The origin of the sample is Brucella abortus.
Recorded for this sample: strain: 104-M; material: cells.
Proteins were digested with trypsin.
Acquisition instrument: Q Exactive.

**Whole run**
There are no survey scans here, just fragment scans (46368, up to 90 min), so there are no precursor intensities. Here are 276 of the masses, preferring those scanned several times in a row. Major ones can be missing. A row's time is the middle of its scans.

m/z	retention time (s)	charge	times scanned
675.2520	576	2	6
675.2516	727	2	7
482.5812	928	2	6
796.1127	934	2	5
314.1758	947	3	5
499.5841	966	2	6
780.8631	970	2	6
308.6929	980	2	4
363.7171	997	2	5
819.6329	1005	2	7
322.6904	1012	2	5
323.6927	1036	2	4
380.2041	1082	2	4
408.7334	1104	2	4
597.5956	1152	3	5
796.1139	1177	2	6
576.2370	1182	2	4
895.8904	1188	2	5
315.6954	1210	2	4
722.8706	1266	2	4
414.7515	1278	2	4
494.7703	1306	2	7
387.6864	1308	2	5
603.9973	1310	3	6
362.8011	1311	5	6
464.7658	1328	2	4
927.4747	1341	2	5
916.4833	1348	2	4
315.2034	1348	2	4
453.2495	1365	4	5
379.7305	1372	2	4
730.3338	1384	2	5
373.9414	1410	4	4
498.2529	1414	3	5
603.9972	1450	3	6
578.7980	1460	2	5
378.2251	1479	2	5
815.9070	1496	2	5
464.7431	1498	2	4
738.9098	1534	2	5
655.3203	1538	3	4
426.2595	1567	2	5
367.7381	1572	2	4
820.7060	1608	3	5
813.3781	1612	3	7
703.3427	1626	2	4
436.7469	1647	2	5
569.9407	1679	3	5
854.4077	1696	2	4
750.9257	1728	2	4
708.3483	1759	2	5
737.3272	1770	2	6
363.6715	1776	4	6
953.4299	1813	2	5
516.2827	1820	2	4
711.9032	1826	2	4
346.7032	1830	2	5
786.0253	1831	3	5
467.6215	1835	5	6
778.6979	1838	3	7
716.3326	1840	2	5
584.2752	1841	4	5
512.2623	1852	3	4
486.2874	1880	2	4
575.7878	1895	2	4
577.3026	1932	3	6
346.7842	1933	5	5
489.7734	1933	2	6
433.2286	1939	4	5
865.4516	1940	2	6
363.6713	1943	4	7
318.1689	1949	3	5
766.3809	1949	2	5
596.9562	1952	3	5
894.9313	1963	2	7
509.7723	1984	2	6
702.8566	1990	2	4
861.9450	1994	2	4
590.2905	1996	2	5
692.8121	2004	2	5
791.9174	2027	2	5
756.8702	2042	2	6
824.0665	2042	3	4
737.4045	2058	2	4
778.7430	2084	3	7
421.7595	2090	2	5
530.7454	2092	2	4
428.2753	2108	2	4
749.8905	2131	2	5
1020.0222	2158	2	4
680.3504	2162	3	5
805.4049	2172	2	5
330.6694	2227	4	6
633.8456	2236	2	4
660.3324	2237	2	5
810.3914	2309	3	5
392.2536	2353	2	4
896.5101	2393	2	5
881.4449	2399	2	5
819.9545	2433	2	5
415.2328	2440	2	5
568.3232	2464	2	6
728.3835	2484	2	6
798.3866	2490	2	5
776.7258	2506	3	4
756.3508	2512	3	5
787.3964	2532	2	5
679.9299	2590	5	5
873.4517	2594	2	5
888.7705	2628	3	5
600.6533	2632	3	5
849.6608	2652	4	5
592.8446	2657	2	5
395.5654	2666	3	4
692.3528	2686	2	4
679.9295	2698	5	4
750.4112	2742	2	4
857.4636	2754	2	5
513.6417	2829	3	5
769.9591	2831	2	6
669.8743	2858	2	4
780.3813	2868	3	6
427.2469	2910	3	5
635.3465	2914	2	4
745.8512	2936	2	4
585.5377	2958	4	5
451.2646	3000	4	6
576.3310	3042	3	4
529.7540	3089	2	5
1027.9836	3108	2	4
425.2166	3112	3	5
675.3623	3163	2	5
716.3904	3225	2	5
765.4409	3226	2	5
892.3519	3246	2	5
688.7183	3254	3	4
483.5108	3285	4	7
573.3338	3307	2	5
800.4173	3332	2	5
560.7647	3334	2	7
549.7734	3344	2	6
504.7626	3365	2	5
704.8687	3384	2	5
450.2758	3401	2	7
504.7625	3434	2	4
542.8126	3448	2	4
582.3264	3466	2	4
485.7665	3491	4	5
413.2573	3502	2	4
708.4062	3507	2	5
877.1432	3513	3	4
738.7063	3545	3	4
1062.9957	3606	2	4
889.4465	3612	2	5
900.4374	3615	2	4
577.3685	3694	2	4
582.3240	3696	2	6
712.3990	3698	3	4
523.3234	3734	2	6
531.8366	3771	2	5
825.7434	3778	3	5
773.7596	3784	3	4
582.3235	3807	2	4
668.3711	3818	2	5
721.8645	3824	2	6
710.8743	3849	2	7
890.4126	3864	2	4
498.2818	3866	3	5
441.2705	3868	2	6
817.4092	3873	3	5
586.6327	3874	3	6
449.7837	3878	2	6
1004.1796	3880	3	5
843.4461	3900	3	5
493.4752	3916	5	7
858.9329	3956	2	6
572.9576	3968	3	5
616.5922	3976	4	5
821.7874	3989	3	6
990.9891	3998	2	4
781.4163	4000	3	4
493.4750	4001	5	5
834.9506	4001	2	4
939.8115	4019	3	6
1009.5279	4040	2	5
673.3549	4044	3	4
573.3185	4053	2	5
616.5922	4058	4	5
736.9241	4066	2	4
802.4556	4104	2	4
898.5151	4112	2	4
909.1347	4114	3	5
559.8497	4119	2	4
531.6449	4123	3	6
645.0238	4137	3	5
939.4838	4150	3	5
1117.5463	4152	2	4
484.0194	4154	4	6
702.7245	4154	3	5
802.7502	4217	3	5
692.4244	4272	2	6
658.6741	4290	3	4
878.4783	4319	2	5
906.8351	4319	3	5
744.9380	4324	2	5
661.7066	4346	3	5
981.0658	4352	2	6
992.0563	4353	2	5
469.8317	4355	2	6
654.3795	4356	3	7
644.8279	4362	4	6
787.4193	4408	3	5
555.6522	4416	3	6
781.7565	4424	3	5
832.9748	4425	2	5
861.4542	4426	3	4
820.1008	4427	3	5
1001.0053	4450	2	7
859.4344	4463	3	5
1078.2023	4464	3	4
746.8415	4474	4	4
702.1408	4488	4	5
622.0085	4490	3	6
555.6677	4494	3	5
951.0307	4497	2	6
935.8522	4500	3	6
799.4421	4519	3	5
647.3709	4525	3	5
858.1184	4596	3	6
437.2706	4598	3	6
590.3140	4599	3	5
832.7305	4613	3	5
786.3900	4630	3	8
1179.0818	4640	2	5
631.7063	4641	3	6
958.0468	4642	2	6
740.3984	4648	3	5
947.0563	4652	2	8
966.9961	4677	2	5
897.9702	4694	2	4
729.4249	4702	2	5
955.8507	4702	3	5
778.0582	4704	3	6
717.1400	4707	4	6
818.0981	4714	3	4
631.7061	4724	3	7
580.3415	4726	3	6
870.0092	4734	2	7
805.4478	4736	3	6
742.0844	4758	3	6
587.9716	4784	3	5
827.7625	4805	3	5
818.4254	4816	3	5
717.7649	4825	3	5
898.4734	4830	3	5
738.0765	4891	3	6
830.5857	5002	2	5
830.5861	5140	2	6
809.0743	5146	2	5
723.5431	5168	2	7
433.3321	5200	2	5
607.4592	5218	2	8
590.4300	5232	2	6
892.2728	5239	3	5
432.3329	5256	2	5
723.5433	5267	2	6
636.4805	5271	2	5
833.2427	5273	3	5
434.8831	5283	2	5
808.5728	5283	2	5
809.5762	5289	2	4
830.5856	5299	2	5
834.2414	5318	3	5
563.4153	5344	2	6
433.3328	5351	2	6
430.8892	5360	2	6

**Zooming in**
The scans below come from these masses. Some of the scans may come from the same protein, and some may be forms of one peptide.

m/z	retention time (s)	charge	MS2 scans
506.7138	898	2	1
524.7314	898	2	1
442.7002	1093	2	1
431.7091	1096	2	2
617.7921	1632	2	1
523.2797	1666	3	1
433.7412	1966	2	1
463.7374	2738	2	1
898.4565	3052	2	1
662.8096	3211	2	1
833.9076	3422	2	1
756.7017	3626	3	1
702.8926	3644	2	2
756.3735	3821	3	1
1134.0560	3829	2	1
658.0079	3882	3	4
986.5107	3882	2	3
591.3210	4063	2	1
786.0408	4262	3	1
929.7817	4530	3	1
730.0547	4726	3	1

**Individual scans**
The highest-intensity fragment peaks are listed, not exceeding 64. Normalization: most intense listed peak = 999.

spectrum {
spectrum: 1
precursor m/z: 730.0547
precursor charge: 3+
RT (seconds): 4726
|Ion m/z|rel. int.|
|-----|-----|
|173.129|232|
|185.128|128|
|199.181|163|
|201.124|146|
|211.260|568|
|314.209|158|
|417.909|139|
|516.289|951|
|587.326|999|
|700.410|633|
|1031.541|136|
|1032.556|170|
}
Best candidate: ALEAAGVVFMAEGELIAGGAGVR (0.60)
Protein: HTH cro/C1-type domain-containing protein (BruAb1_0291, Q57F90), if the peptide is right
Interpreted peaks: [(185.128, "b2"), (516.289, "y6"), (587.326, "y7"), (700.410, "y8")]

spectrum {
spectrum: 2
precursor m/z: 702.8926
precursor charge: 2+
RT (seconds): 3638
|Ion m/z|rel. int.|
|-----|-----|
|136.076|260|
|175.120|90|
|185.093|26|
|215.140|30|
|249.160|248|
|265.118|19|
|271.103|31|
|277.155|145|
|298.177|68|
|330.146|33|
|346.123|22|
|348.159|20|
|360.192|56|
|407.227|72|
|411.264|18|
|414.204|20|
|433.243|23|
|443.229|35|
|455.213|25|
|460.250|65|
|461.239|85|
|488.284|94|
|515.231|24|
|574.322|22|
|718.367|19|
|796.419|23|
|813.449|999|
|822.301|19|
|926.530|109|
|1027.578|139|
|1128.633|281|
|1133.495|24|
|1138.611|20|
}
Best candidate: LYTTLPLDEIAR (0.99)
Protein: Tyrosine--tRNA ligase (tyrS, Q57DI5)
Interpreted peaks: [(136.076, "Y immonium"), (175.120, "y1"), (215.140, "TL internal"), (249.160, "a2"), (265.118, "YT internal"), (277.155, "b2"), (360.192, "b3-H2O"), (407.227, "y7++"), (455.213, "PLDE internal"), (461.239, "b4-H2O"), (488.284, "y4"), (574.322, "b5-H2O"), (796.419, "y7-NH3"), (813.449, "y7"), (926.530, "y8"), (1027.578, "y9"), (1128.633, "y10")]

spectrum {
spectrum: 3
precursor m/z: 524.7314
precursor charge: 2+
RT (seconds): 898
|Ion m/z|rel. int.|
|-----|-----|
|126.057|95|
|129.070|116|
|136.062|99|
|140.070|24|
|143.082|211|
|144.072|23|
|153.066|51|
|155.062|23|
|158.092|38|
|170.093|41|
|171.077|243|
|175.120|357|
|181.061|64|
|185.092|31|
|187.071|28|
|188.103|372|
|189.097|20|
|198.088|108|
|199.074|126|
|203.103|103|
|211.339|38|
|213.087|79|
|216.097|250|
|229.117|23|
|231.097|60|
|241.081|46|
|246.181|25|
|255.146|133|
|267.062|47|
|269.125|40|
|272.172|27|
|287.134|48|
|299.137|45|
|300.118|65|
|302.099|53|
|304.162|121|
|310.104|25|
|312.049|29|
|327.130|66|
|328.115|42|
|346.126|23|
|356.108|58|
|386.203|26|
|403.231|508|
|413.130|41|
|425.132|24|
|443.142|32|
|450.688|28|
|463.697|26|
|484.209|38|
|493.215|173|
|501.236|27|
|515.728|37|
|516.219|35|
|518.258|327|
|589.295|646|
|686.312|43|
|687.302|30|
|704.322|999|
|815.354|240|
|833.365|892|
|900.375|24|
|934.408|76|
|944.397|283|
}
Best candidate: NTEDADVER (0.99)
Protein: Tyrosine--tRNA ligase (tyrS, Q57DI5)
Interpreted peaks: [(158.092, "y1-NH3"), (175.120, "y1"), (187.071, "DA internal"), (188.103, "a2"), (198.088, "b2-H2O"), (199.074, "b2-NH3"), (203.103, "TE-CO internal"), (213.087, "TE-H2O internal"), (216.097, "b2"), (229.117, "VE internal"), (231.097, "TE internal"), (287.134, "y2-NH3"), (302.099, "DAD internal"), (304.162, "y2"), (327.130, "b3-H2O"), (328.115, "b3-NH3"), (346.126, "TED internal"), (386.203, "y3-NH3"), (403.231, "y3"), (443.142, "b4-NH3"), (501.236, "y4-NH3"), (515.728, "parent-H2O++"), (516.219, "parent-NH3++"), (518.258, "y4"), (589.295, "y5"), (686.312, "y6-H2O"), (687.302, "y6-NH3"), (704.322, "y6"), (815.354, "y7-H2O"), (833.365, "y7"), (934.408, "y8")]

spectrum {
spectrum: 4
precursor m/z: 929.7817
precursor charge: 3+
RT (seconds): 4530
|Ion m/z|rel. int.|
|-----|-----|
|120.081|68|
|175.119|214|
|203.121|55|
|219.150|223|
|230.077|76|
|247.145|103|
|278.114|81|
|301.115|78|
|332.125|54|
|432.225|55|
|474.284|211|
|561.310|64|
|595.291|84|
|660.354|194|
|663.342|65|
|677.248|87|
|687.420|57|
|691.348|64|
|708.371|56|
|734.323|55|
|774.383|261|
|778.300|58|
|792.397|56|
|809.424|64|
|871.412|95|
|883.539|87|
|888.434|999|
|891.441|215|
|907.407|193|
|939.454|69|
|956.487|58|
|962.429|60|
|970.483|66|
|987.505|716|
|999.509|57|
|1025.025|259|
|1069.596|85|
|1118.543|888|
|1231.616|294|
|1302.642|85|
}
Best candidate: VFANYLTFGDGANDALMVNNGEWLR (0.99)
Protein: Tyrosine--tRNA ligase (tyrS, Q57DI5)
Interpreted peaks: [(120.081, "F immonium"), (175.119, "y1"), (219.150, "a2"), (230.077, "ND internal"), (247.145, "b2"), (278.114, "NY internal"), (301.115, "AND internal"), (432.225, "b4"), (474.284, "y3"), (595.291, "b5"), (660.354, "y5"), (691.348, "b6-NH3"), (708.371, "b6"), (774.383, "y6"), (792.397, "b7-NH3"), (809.424, "b7"), (871.412, "y7-NH3"), (888.434, "y7"), (907.407, "y17-H2O++"), (939.454, "b8-NH3"), (956.487, "b8"), (970.483, "y8-NH3"), (987.505, "y8"), (1118.543, "y9"), (1231.616, "y10")]

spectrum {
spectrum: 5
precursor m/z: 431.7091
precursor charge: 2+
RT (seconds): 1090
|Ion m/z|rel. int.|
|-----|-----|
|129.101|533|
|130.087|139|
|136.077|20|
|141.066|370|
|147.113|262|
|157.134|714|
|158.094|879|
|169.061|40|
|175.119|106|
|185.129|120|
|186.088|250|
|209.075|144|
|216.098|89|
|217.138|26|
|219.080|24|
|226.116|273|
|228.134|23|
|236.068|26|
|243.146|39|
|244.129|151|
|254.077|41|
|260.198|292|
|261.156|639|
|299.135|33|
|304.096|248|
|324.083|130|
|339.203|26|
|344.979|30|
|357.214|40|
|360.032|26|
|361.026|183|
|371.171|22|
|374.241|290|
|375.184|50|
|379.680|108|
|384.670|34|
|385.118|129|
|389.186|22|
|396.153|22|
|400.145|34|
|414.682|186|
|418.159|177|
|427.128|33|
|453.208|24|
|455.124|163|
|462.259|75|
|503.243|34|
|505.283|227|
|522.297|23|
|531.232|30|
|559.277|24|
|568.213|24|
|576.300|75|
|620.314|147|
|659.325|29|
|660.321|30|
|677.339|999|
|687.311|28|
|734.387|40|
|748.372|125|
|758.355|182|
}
Best candidate: NAGDMINK (0.99)
Protein: ATP synthase gamma chain (atpG, Q57B87)
Interpreted peaks: [(130.087, "y1-NH3"), (147.113, "y1"), (158.094, "a2"), (169.061, "b2-NH3"), (186.088, "b2"), (228.134, "IN internal"), (243.146, "y2-H2O"), (244.129, "y2-NH3"), (261.156, "y2"), (304.096, "GDM internal"), (357.214, "y3-NH3"), (374.241, "y3"), (505.283, "y4"), (620.314, "y5"), (659.325, "y6-H2O"), (677.339, "y6"), (748.372, "y7")]

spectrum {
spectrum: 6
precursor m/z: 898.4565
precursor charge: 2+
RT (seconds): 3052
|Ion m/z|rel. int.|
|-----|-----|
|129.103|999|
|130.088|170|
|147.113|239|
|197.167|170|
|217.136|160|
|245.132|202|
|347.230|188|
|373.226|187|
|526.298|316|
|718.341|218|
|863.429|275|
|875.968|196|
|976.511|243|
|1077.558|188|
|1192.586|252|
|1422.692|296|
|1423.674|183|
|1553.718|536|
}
Best candidate: KLMTEDTIAENMASIK isolated at M+1 (0.99)
Protein: Tyrosine--tRNA ligase (tyrS, Q57DI5)
Interpreted peaks: [(129.103, "y1-H2O"), (130.088, "y1-NH3"), (147.113, "y1"), (217.136, "LM-CO internal"), (245.132, "LM internal"), (347.230, "y3"), (373.226, "b3"), (718.341, "b6"), (863.429, "y8"), (976.511, "y9"), (1077.558, "y10"), (1192.586, "y11"), (1422.692, "y13"), (1553.718, "y14")]

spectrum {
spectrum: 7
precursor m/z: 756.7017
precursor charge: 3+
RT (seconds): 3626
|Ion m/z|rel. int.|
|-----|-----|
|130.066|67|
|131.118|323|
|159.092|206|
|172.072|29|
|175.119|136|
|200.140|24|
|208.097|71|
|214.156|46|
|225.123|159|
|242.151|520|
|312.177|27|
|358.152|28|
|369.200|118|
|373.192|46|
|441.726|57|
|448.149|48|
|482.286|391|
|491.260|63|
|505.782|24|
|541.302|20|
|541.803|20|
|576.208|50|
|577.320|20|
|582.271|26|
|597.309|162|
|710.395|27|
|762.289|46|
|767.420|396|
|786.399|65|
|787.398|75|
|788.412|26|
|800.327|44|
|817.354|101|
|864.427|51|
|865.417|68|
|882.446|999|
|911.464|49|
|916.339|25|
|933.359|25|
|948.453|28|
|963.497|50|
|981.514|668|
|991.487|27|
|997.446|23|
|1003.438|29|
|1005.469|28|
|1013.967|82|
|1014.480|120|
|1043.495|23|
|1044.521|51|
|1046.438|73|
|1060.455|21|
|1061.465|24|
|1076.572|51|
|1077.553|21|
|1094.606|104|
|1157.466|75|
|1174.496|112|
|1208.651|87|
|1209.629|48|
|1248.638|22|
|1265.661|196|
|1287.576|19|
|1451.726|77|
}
Best candidate: LQMGGSDQWGNIVN[+0.9840]GIDLGHR (0.99)
Protein: Tyrosine--tRNA ligase (tyrS, Q57DI5)
Interpreted peaks: [(159.092, "W immonium"), (172.072, "GN internal"), (175.119, "y1"), (214.156, "a2"), (225.123, "b2-NH3"), (242.151, "b2"), (312.177, "y2"), (358.152, "WGN internal"), (369.200, "y3"), (373.192, "b3"), (441.726, "y8++"), (482.286, "y4"), (491.260, "y9++"), (597.309, "y5"), (710.395, "y6"), (767.420, "y7"), (800.327, "b8-NH3"), (817.354, "b8"), (864.427, "y8-H2O"), (865.417, "y8-NH3"), (882.446, "y8"), (948.453, "y18++"), (963.497, "y9-H2O"), (981.514, "y9"), (1003.438, "b9"), (1005.469, "y19-NH3++"), (1013.967, "y19++"), (1060.455, "b10"), (1061.465, "b10 isotope"), (1094.606, "y10"), (1157.466, "b11-NH3"), (1174.496, "b11"), (1208.651, "y11"), (1248.638, "y12-NH3"), (1265.661, "y12"), (1287.576, "b12")]

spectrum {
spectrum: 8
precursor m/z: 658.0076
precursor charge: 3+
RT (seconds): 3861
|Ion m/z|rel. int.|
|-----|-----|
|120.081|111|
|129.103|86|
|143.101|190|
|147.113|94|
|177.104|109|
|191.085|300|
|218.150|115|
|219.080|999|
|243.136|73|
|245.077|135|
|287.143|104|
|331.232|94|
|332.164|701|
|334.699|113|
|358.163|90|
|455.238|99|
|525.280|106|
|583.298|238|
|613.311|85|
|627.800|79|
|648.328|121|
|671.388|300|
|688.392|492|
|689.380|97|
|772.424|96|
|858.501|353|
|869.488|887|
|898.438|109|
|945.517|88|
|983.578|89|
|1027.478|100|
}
Best candidate: GFIHQISDESGLDELLAK (0.99)
Protein: Tyrosine--tRNA ligase (tyrS, Q57DI5)
Interpreted peaks: [(120.081, "F immonium"), (129.103, "y1-H2O"), (147.113, "y1"), (177.104, "a2"), (218.150, "y2"), (331.232, "y3"), (358.163, "LDE internal"), (455.238, "b4"), (583.298, "b5"), (688.392, "y6"), (858.501, "y8"), (898.438, "b8"), (945.517, "y9"), (1027.478, "b9")]

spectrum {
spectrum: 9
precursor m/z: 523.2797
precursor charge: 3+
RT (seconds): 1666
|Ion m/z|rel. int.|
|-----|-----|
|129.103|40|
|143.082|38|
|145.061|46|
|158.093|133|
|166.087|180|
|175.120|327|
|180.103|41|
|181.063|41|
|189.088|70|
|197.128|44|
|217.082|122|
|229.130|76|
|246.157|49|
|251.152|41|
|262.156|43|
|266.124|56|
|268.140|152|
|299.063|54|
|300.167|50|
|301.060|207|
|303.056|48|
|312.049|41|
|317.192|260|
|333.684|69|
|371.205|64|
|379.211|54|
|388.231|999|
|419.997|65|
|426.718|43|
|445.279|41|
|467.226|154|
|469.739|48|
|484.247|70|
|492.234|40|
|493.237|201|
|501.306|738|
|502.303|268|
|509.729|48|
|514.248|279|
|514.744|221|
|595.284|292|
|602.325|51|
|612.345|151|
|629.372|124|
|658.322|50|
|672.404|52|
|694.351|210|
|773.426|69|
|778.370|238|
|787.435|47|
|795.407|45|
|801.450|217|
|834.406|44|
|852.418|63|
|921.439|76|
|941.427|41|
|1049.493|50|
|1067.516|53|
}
Best candidate: SEIHQVTGSQIAAAR (0.99)
Protein: HTH cro/C1-type domain-containing protein (BruAb1_0291, Q57F90)
Interpreted peaks: [(143.082, "AA internal"), (145.061, "GS internal"), (158.093, "y1-NH3"), (175.120, "y1"), (189.088, "a2"), (217.082, "b2"), (229.130, "y2-NH3"), (246.157, "y2"), (251.152, "IH internal"), (266.124, "HQ internal"), (300.167, "y3-NH3"), (317.192, "y3"), (371.205, "y4-NH3"), (379.211, "IHQ internal"), (388.231, "y4"), (426.718, "b8++"), (467.226, "b4"), (501.306, "y5"), (595.284, "b5"), (612.345, "y6-NH3"), (629.372, "y6"), (694.351, "b6"), (773.426, "y8"), (778.370, "b7-NH3"), (795.407, "b7"), (834.406, "b8-H2O"), (852.418, "b8"), (921.439, "b9-H2O"), (1049.493, "b10-H2O"), (1067.516, "b10")]

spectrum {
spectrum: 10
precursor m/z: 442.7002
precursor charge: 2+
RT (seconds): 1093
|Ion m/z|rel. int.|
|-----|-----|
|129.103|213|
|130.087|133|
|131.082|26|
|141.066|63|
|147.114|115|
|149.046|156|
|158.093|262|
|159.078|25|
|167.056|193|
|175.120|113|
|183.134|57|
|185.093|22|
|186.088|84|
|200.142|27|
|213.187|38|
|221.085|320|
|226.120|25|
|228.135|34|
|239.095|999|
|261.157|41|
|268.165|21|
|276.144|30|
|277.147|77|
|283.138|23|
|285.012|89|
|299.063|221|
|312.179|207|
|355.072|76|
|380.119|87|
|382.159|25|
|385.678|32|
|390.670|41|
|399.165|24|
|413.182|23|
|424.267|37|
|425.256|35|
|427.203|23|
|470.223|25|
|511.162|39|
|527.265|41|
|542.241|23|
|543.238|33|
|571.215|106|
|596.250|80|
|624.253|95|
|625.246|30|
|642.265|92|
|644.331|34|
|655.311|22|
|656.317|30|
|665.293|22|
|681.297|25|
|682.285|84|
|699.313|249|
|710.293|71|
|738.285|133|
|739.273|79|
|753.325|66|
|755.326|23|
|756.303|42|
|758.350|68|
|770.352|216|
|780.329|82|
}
Compared with scan 5, the neutral mass is about 21.98 Da heavier. Recurring here: scan 5's b2, y1 and y2. Shifted by that mass: scan 5's y6 to 699.313, y7 to 770.352.
Best candidate: NAGDMINK plus a sodium ion in place of a proton (+21.982 Da), site not determined (0.90)
Protein: ATP synthase gamma chain (atpG, Q57B87)
Interpreted peaks: [(129.103, "y1-H2O"), (130.087, "y1-NH3"), (147.114, "y1"), (158.093, "a2"), (186.088, "b2"), (261.157, "y2"), (380.119, "b4"), (385.678, "y7++"), (511.162, "b5"), (681.297, "y6-H2O"), (682.285, "y6-NH3"), (699.313, "y6"), (710.293, "a7"), (738.285, "b7"), (753.325, "y7-NH3"), (770.352, "y7")]

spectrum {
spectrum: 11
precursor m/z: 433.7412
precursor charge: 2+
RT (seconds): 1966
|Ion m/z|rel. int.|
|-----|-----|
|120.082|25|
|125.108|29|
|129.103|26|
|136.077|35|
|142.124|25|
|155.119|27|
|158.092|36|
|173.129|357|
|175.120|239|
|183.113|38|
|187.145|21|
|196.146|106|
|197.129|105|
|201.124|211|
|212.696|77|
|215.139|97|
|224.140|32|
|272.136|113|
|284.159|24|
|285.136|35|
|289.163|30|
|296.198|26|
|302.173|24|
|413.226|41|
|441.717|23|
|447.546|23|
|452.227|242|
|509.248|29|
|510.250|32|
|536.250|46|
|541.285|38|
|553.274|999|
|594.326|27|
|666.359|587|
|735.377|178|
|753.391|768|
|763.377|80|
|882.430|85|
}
Best candidate: LSITYNR (0.99)
Protein: ATP synthase gamma chain (atpG, Q57B87)
Interpreted peaks: [(136.077, "Y immonium"), (158.092, "y1-NH3"), (173.129, "a2"), (175.120, "y1"), (183.113, "b2-H2O"), (187.145, "IT-CO internal"), (197.129, "IT-H2O internal"), (201.124, "b2"), (215.139, "IT internal"), (272.136, "y2-NH3"), (284.159, "SIT-H2O internal"), (289.163, "y2"), (296.198, "b3-H2O"), (302.173, "SIT internal"), (452.227, "y3"), (536.250, "y4-NH3"), (553.274, "y4"), (666.359, "y5"), (735.377, "y6-H2O"), (753.391, "y6")]

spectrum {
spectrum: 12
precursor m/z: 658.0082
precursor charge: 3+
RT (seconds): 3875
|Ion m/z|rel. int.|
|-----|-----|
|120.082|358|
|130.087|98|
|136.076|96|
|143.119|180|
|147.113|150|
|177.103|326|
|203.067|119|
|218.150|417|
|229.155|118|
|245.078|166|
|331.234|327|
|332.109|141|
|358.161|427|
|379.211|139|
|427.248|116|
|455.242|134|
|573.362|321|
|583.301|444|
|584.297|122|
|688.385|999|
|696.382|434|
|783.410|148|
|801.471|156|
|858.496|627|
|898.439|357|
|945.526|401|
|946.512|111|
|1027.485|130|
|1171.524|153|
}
The same precursor as scan 8 and at about the same time. Shared peaks include scan 8's b8, b9, y1, y2, y3, y6, y8 and y9.
Best candidate: GFIHQISDESGLDELLAK (0.99)
Protein: Tyrosine--tRNA ligase (tyrS, Q57DI5)
Interpreted peaks: [(120.082, "F immonium"), (130.087, "y1-NH3"), (147.113, "y1"), (177.103, "a2"), (203.067, "SD internal"), (218.150, "y2"), (245.078, "DE internal"), (331.234, "y3"), (332.109, "SDE internal"), (358.161, "LDE internal"), (379.211, "IHQ internal"), (427.248, "a4"), (455.242, "b4"), (573.362, "y5"), (583.301, "b5"), (688.385, "y6"), (696.382, "b6"), (783.410, "b7"), (801.471, "y7"), (858.496, "y8"), (898.439, "b8"), (945.526, "y9"), (1027.485, "b9")]

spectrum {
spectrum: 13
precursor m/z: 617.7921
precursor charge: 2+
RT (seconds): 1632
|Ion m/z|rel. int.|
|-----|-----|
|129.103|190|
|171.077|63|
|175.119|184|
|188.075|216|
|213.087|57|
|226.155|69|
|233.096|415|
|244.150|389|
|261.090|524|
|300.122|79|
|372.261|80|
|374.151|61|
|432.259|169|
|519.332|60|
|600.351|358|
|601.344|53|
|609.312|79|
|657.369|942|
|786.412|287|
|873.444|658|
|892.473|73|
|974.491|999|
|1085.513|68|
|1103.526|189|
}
Best candidate: METSEGPASGLR (0.99)
Protein: HTH cro/C1-type domain-containing protein (BruAb1_0291, Q57F90)
Interpreted peaks: [(175.119, "y1"), (233.096, "a2"), (261.090, "b2"), (432.259, "y4"), (600.351, "y6"), (657.369, "y7"), (786.412, "y8"), (873.444, "y9"), (974.491, "y10"), (1103.526, "y11")]

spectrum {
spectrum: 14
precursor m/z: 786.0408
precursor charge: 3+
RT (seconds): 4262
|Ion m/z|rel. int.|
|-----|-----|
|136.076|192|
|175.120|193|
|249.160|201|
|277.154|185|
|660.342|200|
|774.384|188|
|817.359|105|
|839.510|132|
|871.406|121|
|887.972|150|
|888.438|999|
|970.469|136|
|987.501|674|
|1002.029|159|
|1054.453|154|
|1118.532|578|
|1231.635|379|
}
Compared with scan 4, this peptide measures about 431.22 Da lighter. The peaks in common include that scan's y1, y5, y6, y7, y8, y9 and y10. Shifted by that mass: that scan's b6 to 277.154 (b2 here).
Best candidate: YLTFGDGANDALMVNNGEWLR (0.90)
Protein: Tyrosine--tRNA ligase (tyrS, Q57DI5)
Interpreted peaks: [(136.076, "Y immonium"), (175.120, "y1"), (249.160, "a2"), (277.154, "b2"), (660.342, "y5"), (774.384, "y6"), (871.406, "y7-NH3"), (888.438, "y7"), (970.469, "y8-NH3"), (987.501, "y8"), (1054.453, "b10"), (1118.532, "y9"), (1231.635, "y10")]

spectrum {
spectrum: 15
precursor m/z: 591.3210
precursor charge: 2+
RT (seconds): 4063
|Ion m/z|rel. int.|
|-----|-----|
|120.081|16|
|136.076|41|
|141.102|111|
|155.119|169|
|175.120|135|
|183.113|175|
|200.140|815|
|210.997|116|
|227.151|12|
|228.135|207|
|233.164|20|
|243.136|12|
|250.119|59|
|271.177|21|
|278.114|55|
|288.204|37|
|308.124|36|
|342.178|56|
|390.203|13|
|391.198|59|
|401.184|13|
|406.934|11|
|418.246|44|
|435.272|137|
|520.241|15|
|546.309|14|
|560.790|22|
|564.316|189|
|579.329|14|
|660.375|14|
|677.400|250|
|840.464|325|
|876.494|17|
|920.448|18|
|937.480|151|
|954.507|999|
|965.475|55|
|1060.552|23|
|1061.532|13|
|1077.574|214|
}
Best candidate: NINYLEFLR (0.99)
Protein: Tyrosine--tRNA ligase (tyrS, Q57DI5)
Interpreted peaks: [(120.081, "F immonium"), (136.076, "Y immonium"), (175.120, "y1"), (200.140, "a2"), (228.135, "b2"), (243.136, "LE internal"), (250.119, "NY-CO internal"), (271.177, "y2-NH3"), (278.114, "NY internal"), (288.204, "y2"), (342.178, "b3"), (390.203, "LEF internal"), (391.198, "INY internal"), (418.246, "y3-NH3"), (435.272, "y3"), (520.241, "NYLE internal"), (546.309, "y4-H2O"), (564.316, "y4"), (660.375, "y5-NH3"), (677.400, "y5"), (840.464, "y6"), (937.480, "y7-NH3"), (954.507, "y7")]

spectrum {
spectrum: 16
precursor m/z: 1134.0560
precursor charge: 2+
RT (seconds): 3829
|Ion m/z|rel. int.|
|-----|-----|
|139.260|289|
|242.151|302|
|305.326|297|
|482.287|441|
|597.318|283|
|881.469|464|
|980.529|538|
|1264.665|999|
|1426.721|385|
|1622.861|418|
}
Against scan 7, this peptide measures about 0.99 Da lighter. The peaks in common include scan 7's b2, y4 and y5. Shifted by that mass: scan 7's y8 to 881.469, y9 to 980.529, y12 to 1264.665.
Best candidate: LQMGGSDQWGNIVNGIDLGHR (0.90)
Protein: Tyrosine--tRNA ligase (tyrS, Q57DI5)
Interpreted peaks: [(242.151, "b2"), (482.287, "y4"), (597.318, "y5"), (881.469, "y8"), (980.529, "y9"), (1264.665, "y12")]

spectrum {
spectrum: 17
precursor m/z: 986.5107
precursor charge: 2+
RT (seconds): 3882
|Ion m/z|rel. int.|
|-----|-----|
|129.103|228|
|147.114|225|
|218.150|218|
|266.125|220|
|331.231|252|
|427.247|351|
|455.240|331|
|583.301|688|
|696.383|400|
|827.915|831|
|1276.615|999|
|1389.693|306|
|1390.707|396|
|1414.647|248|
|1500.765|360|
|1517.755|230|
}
Same neutral mass as scan 12, at another charge and at about the same time. The peaks in common include scan 12's b4, b5, b6, y1, y2 and y3.
Best candidate: GFIHQISDESGLDELLAK (0.90)
Protein: Tyrosine--tRNA ligase (tyrS, Q57DI5)
Interpreted peaks: [(129.103, "y1-H2O"), (147.114, "y1"), (218.150, "y2"), (266.125, "HQ internal"), (331.231, "y3"), (427.247, "a4"), (455.240, "b4"), (583.301, "b5"), (696.383, "b6"), (827.915, "y15++"), (1276.615, "y12"), (1389.693, "y13"), (1390.707, "y13 isotope"), (1500.765, "y14-NH3"), (1517.755, "y14")]

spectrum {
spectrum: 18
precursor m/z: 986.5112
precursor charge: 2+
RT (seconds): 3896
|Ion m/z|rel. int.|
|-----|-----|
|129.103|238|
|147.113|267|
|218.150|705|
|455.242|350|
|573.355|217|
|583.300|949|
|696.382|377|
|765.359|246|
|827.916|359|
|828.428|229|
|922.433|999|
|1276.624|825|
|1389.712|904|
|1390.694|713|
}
The same precursor as scan 17 and at about the same time. The peaks in common include that scan's b4, b5, b6, y1, y2, y12, y13 and y15++.
Best candidate: GFIHQISDESGLDELLAK (0.90)
Protein: Tyrosine--tRNA ligase (tyrS, Q57DI5)
Interpreted peaks: [(129.103, "y1-H2O"), (147.113, "y1"), (218.150, "y2"), (455.242, "b4"), (573.355, "y5"), (583.300, "b5"), (696.382, "b6"), (827.916, "y15++"), (1276.624, "y12"), (1389.712, "y13")]

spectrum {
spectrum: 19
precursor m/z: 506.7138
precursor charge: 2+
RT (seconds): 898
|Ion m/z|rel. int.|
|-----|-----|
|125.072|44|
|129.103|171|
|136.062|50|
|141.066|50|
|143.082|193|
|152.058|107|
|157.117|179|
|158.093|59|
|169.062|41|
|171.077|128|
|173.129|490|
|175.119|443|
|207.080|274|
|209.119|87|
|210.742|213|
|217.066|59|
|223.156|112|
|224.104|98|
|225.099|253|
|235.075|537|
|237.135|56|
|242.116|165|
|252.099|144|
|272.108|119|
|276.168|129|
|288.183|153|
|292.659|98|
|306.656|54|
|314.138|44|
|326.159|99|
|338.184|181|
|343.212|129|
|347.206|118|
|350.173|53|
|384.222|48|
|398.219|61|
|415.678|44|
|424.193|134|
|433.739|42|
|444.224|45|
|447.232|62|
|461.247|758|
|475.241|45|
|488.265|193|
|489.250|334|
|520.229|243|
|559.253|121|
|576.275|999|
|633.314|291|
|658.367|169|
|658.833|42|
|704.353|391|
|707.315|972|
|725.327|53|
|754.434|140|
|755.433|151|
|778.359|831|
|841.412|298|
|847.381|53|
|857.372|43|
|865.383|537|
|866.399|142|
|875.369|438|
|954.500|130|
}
Best candidate: M[+15.9949]SAMDNATR (0.99)
Protein: ATP synthase gamma chain (atpG, Q57B87)
Interpreted peaks: [(158.093, "y1-NH3"), (171.077, "b2-CH4SO"), (175.119, "y1"), (207.080, "a2"), (217.066, "b2-H2O"), (235.075, "b2"), (242.116, "b3-CH4SO"), (276.168, "y2"), (347.206, "y3"), (424.193, "y8-H2O++"), (444.224, "y4-NH3"), (461.247, "y4"), (559.253, "y5-NH3"), (576.275, "y5"), (707.315, "y6"), (778.359, "y7"), (847.381, "y8-H2O"), (865.383, "y8")]

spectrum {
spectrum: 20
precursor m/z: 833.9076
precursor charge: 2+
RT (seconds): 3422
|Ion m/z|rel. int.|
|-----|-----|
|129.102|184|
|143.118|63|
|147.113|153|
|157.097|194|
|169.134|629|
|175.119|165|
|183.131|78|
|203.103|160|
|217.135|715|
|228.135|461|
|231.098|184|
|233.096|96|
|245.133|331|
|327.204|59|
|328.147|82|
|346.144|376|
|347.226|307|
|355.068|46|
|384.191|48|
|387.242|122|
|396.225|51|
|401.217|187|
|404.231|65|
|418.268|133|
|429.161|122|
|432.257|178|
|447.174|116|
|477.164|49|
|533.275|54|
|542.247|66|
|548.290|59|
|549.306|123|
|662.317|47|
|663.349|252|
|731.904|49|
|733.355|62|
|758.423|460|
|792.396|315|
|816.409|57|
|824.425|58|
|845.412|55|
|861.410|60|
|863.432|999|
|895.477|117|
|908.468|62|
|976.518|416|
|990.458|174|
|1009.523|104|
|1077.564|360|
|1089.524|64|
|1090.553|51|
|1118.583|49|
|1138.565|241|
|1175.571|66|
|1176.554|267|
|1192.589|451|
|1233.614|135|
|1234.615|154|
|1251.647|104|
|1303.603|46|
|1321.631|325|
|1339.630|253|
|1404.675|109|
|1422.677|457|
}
Best candidate: LMTEDTIAENMASIK (0.99)
Protein: Tyrosine--tRNA ligase (tyrS, Q57DI5)
Interpreted peaks: [(129.102, "y1-H2O"), (147.113, "y1"), (203.103, "TE-CO internal"), (217.135, "a2"), (231.098, "TE internal"), (233.096, "MT internal"), (245.133, "b2"), (347.226, "y3"), (418.268, "y4"), (447.174, "TEDT internal"), (477.164, "MTED internal"), (549.306, "y5"), (663.349, "y6"), (792.396, "y7"), (845.412, "y8-H2O"), (863.432, "y8"), (976.518, "y9"), (1077.564, "y10"), (1175.571, "y11-NH3"), (1192.589, "y11"), (1321.631, "y12"), (1404.675, "y13-H2O"), (1422.677, "y13")]
Apparently also in the isolation window: FGPLLENHPIFPER, 2+, precursor 833.44. Ions: y1 175.119, y3 401.217, y6 758.423, y7 895.477, b8 908.468, y8 1009.523, y9 1138.565, y10 1251.647

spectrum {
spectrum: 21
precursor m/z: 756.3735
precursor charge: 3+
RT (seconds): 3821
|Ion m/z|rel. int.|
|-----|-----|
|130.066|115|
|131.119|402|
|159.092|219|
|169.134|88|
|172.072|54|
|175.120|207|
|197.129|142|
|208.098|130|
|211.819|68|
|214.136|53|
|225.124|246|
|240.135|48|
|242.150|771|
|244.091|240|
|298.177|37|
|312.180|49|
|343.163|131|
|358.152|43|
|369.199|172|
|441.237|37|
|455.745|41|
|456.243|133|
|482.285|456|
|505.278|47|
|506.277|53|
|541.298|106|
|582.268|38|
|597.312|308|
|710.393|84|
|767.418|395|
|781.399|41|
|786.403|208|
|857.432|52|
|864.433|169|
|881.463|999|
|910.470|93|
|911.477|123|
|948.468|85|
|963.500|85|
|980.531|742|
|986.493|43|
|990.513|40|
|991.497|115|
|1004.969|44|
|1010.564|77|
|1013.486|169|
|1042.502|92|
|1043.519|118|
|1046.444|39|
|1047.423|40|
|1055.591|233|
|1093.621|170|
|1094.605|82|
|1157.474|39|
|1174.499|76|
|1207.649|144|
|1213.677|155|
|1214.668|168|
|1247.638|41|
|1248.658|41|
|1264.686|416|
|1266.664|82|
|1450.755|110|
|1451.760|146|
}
Same neutral mass as scan 16, at another charge and at about the same time. Shared peaks include scan 16's b2, y4, y5, y8, y9 and y12.
Best candidate: LQMGGSDQWGNIVNGIDLGHR (0.99)
Protein: Tyrosine--tRNA ligase (tyrS, Q57DI5)
Interpreted peaks: [(159.092, "W immonium"), (172.072, "GN internal"), (175.120, "y1"), (225.124, "b2-NH3"), (242.150, "b2"), (244.091, "DQ internal"), (312.180, "y2"), (358.152, "WGN internal"), (369.199, "y3"), (441.237, "y8++"), (482.285, "y4"), (597.312, "y5"), (710.393, "y6"), (767.418, "y7"), (781.399, "y14-NH3++"), (864.433, "y8-NH3"), (881.463, "y8"), (963.500, "y9-NH3"), (980.531, "y9"), (1004.969, "y19-NH3++"), (1013.486, "y19++"), (1093.621, "y10"), (1157.474, "b11-NH3"), (1174.499, "b11"), (1207.649, "y11"), (1264.686, "y12"), (1450.755, "y13"), (1451.760, "y13 isotope")]

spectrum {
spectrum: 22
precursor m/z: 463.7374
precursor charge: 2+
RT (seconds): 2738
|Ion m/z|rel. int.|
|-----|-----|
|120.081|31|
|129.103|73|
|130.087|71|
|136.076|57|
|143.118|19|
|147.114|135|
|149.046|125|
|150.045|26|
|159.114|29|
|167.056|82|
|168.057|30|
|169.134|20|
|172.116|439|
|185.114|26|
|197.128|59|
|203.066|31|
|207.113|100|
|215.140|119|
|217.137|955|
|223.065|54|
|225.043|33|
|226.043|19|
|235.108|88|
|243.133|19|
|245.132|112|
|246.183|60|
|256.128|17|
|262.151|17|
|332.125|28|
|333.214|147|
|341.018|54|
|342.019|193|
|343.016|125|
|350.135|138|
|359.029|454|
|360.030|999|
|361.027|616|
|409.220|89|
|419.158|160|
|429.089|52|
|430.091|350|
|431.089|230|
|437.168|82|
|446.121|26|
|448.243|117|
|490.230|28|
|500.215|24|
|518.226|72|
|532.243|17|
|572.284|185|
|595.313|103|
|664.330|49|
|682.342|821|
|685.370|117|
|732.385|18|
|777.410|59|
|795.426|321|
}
Best candidate: MLSFDSVK (0.99)
Protein: Tyrosine--tRNA ligase (tyrS, Q57DI5)
Interpreted peaks: [(120.081, "F immonium"), (129.103, "y1-H2O"), (130.087, "y1-NH3"), (147.114, "y1"), (217.137, "a2"), (245.132, "b2"), (246.183, "y2"), (332.125, "SFD-H2O internal"), (333.214, "y3"), (350.135, "SFD internal"), (437.168, "SFDS internal"), (448.243, "y4"), (595.313, "y5"), (664.330, "y6-H2O"), (682.342, "y6"), (777.410, "y7-H2O"), (795.426, "y7")]

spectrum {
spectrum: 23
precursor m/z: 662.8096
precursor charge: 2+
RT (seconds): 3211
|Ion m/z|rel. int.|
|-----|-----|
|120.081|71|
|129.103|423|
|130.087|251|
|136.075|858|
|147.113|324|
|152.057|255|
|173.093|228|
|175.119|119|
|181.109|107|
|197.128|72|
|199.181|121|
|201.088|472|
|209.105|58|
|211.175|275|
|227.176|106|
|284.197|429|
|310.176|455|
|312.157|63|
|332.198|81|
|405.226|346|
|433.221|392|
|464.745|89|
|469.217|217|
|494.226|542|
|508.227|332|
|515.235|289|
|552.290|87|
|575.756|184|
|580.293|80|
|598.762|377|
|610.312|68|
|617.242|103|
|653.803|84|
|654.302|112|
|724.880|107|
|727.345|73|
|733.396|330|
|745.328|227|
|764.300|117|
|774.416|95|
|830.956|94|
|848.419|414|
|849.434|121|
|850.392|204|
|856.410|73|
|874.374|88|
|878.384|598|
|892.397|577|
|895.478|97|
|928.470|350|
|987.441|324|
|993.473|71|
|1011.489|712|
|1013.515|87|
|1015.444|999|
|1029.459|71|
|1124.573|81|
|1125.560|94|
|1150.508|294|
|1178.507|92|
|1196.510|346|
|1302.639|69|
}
Best candidate: no reliable match

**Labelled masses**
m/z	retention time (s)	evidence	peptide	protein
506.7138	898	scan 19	M[+15.9949]SAMDNATR	atpG
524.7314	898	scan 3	NTEDADVER	tyrS
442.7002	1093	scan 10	NAGDMINK with a sodium ion in place of a proton (+21.982 Da) (unlocalised)	atpG
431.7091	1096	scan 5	NAGDMINK	atpG
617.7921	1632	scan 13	METSEGPASGLR	HTH cro/C1-type domain-containing protein (Q57F90)
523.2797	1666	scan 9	SEIHQVTGSQIAAAR	HTH cro/C1-type domain-containing protein (Q57F90)
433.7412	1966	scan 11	LSITYNR	atpG
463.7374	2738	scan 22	MLSFDSVK	tyrS
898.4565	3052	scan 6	KLMTEDTIAENMASIK isolated at M+1	tyrS
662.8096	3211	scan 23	no label	-
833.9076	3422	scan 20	LMTEDTIAENMASIK	tyrS
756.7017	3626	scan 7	LQMGGSDQWGNIVN[+0.9840]GIDLGHR	tyrS
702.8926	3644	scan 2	LYTTLPLDEIAR	tyrS
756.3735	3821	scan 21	LQMGGSDQWGNIVNGIDLGHR	tyrS
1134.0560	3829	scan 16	LQMGGSDQWGNIVNGIDLGHR	tyrS
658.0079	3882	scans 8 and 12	GFIHQISDESGLDELLAK	tyrS
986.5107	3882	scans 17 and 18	GFIHQISDESGLDELLAK	tyrS
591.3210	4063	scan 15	NINYLEFLR	tyrS
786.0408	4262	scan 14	YLTFGDGANDALMVNNGEWLR	tyrS
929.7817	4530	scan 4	VFANYLTFGDGANDALMVNNGEWLR	tyrS
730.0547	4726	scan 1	ALEAAGVVFMAEGELIAGGAGVR (uncertain)	HTH cro/C1-type domain-containing protein (Q57F90), if the peptide is right

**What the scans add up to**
- Scans 2, 3, 4, 6, 7, 8, 12, 14, 15, 16, 17, 18, 20, 21 and 22: 10 peptides of Tyrosine--tRNA ligase (tyrS, Q57DI5). These scans cover residues 16-33, 92-107, 109-142, 153-160, 195-215, 263-271 and 275-286 of its 417 residues.
- Scans 5, 10, 11 and 19: 3 peptides of ATP synthase gamma chain (atpG, Q57B87). These scans cover residues 249-272 of its 292 residues.
- Scans 9 and 13: 2 peptides of HTH cro/C1-type domain-containing protein (BruAb1_0291, Q57F90). These scans cover residues 2-16 and 40-51 of its 86 residues. Scan 1 may belong here too.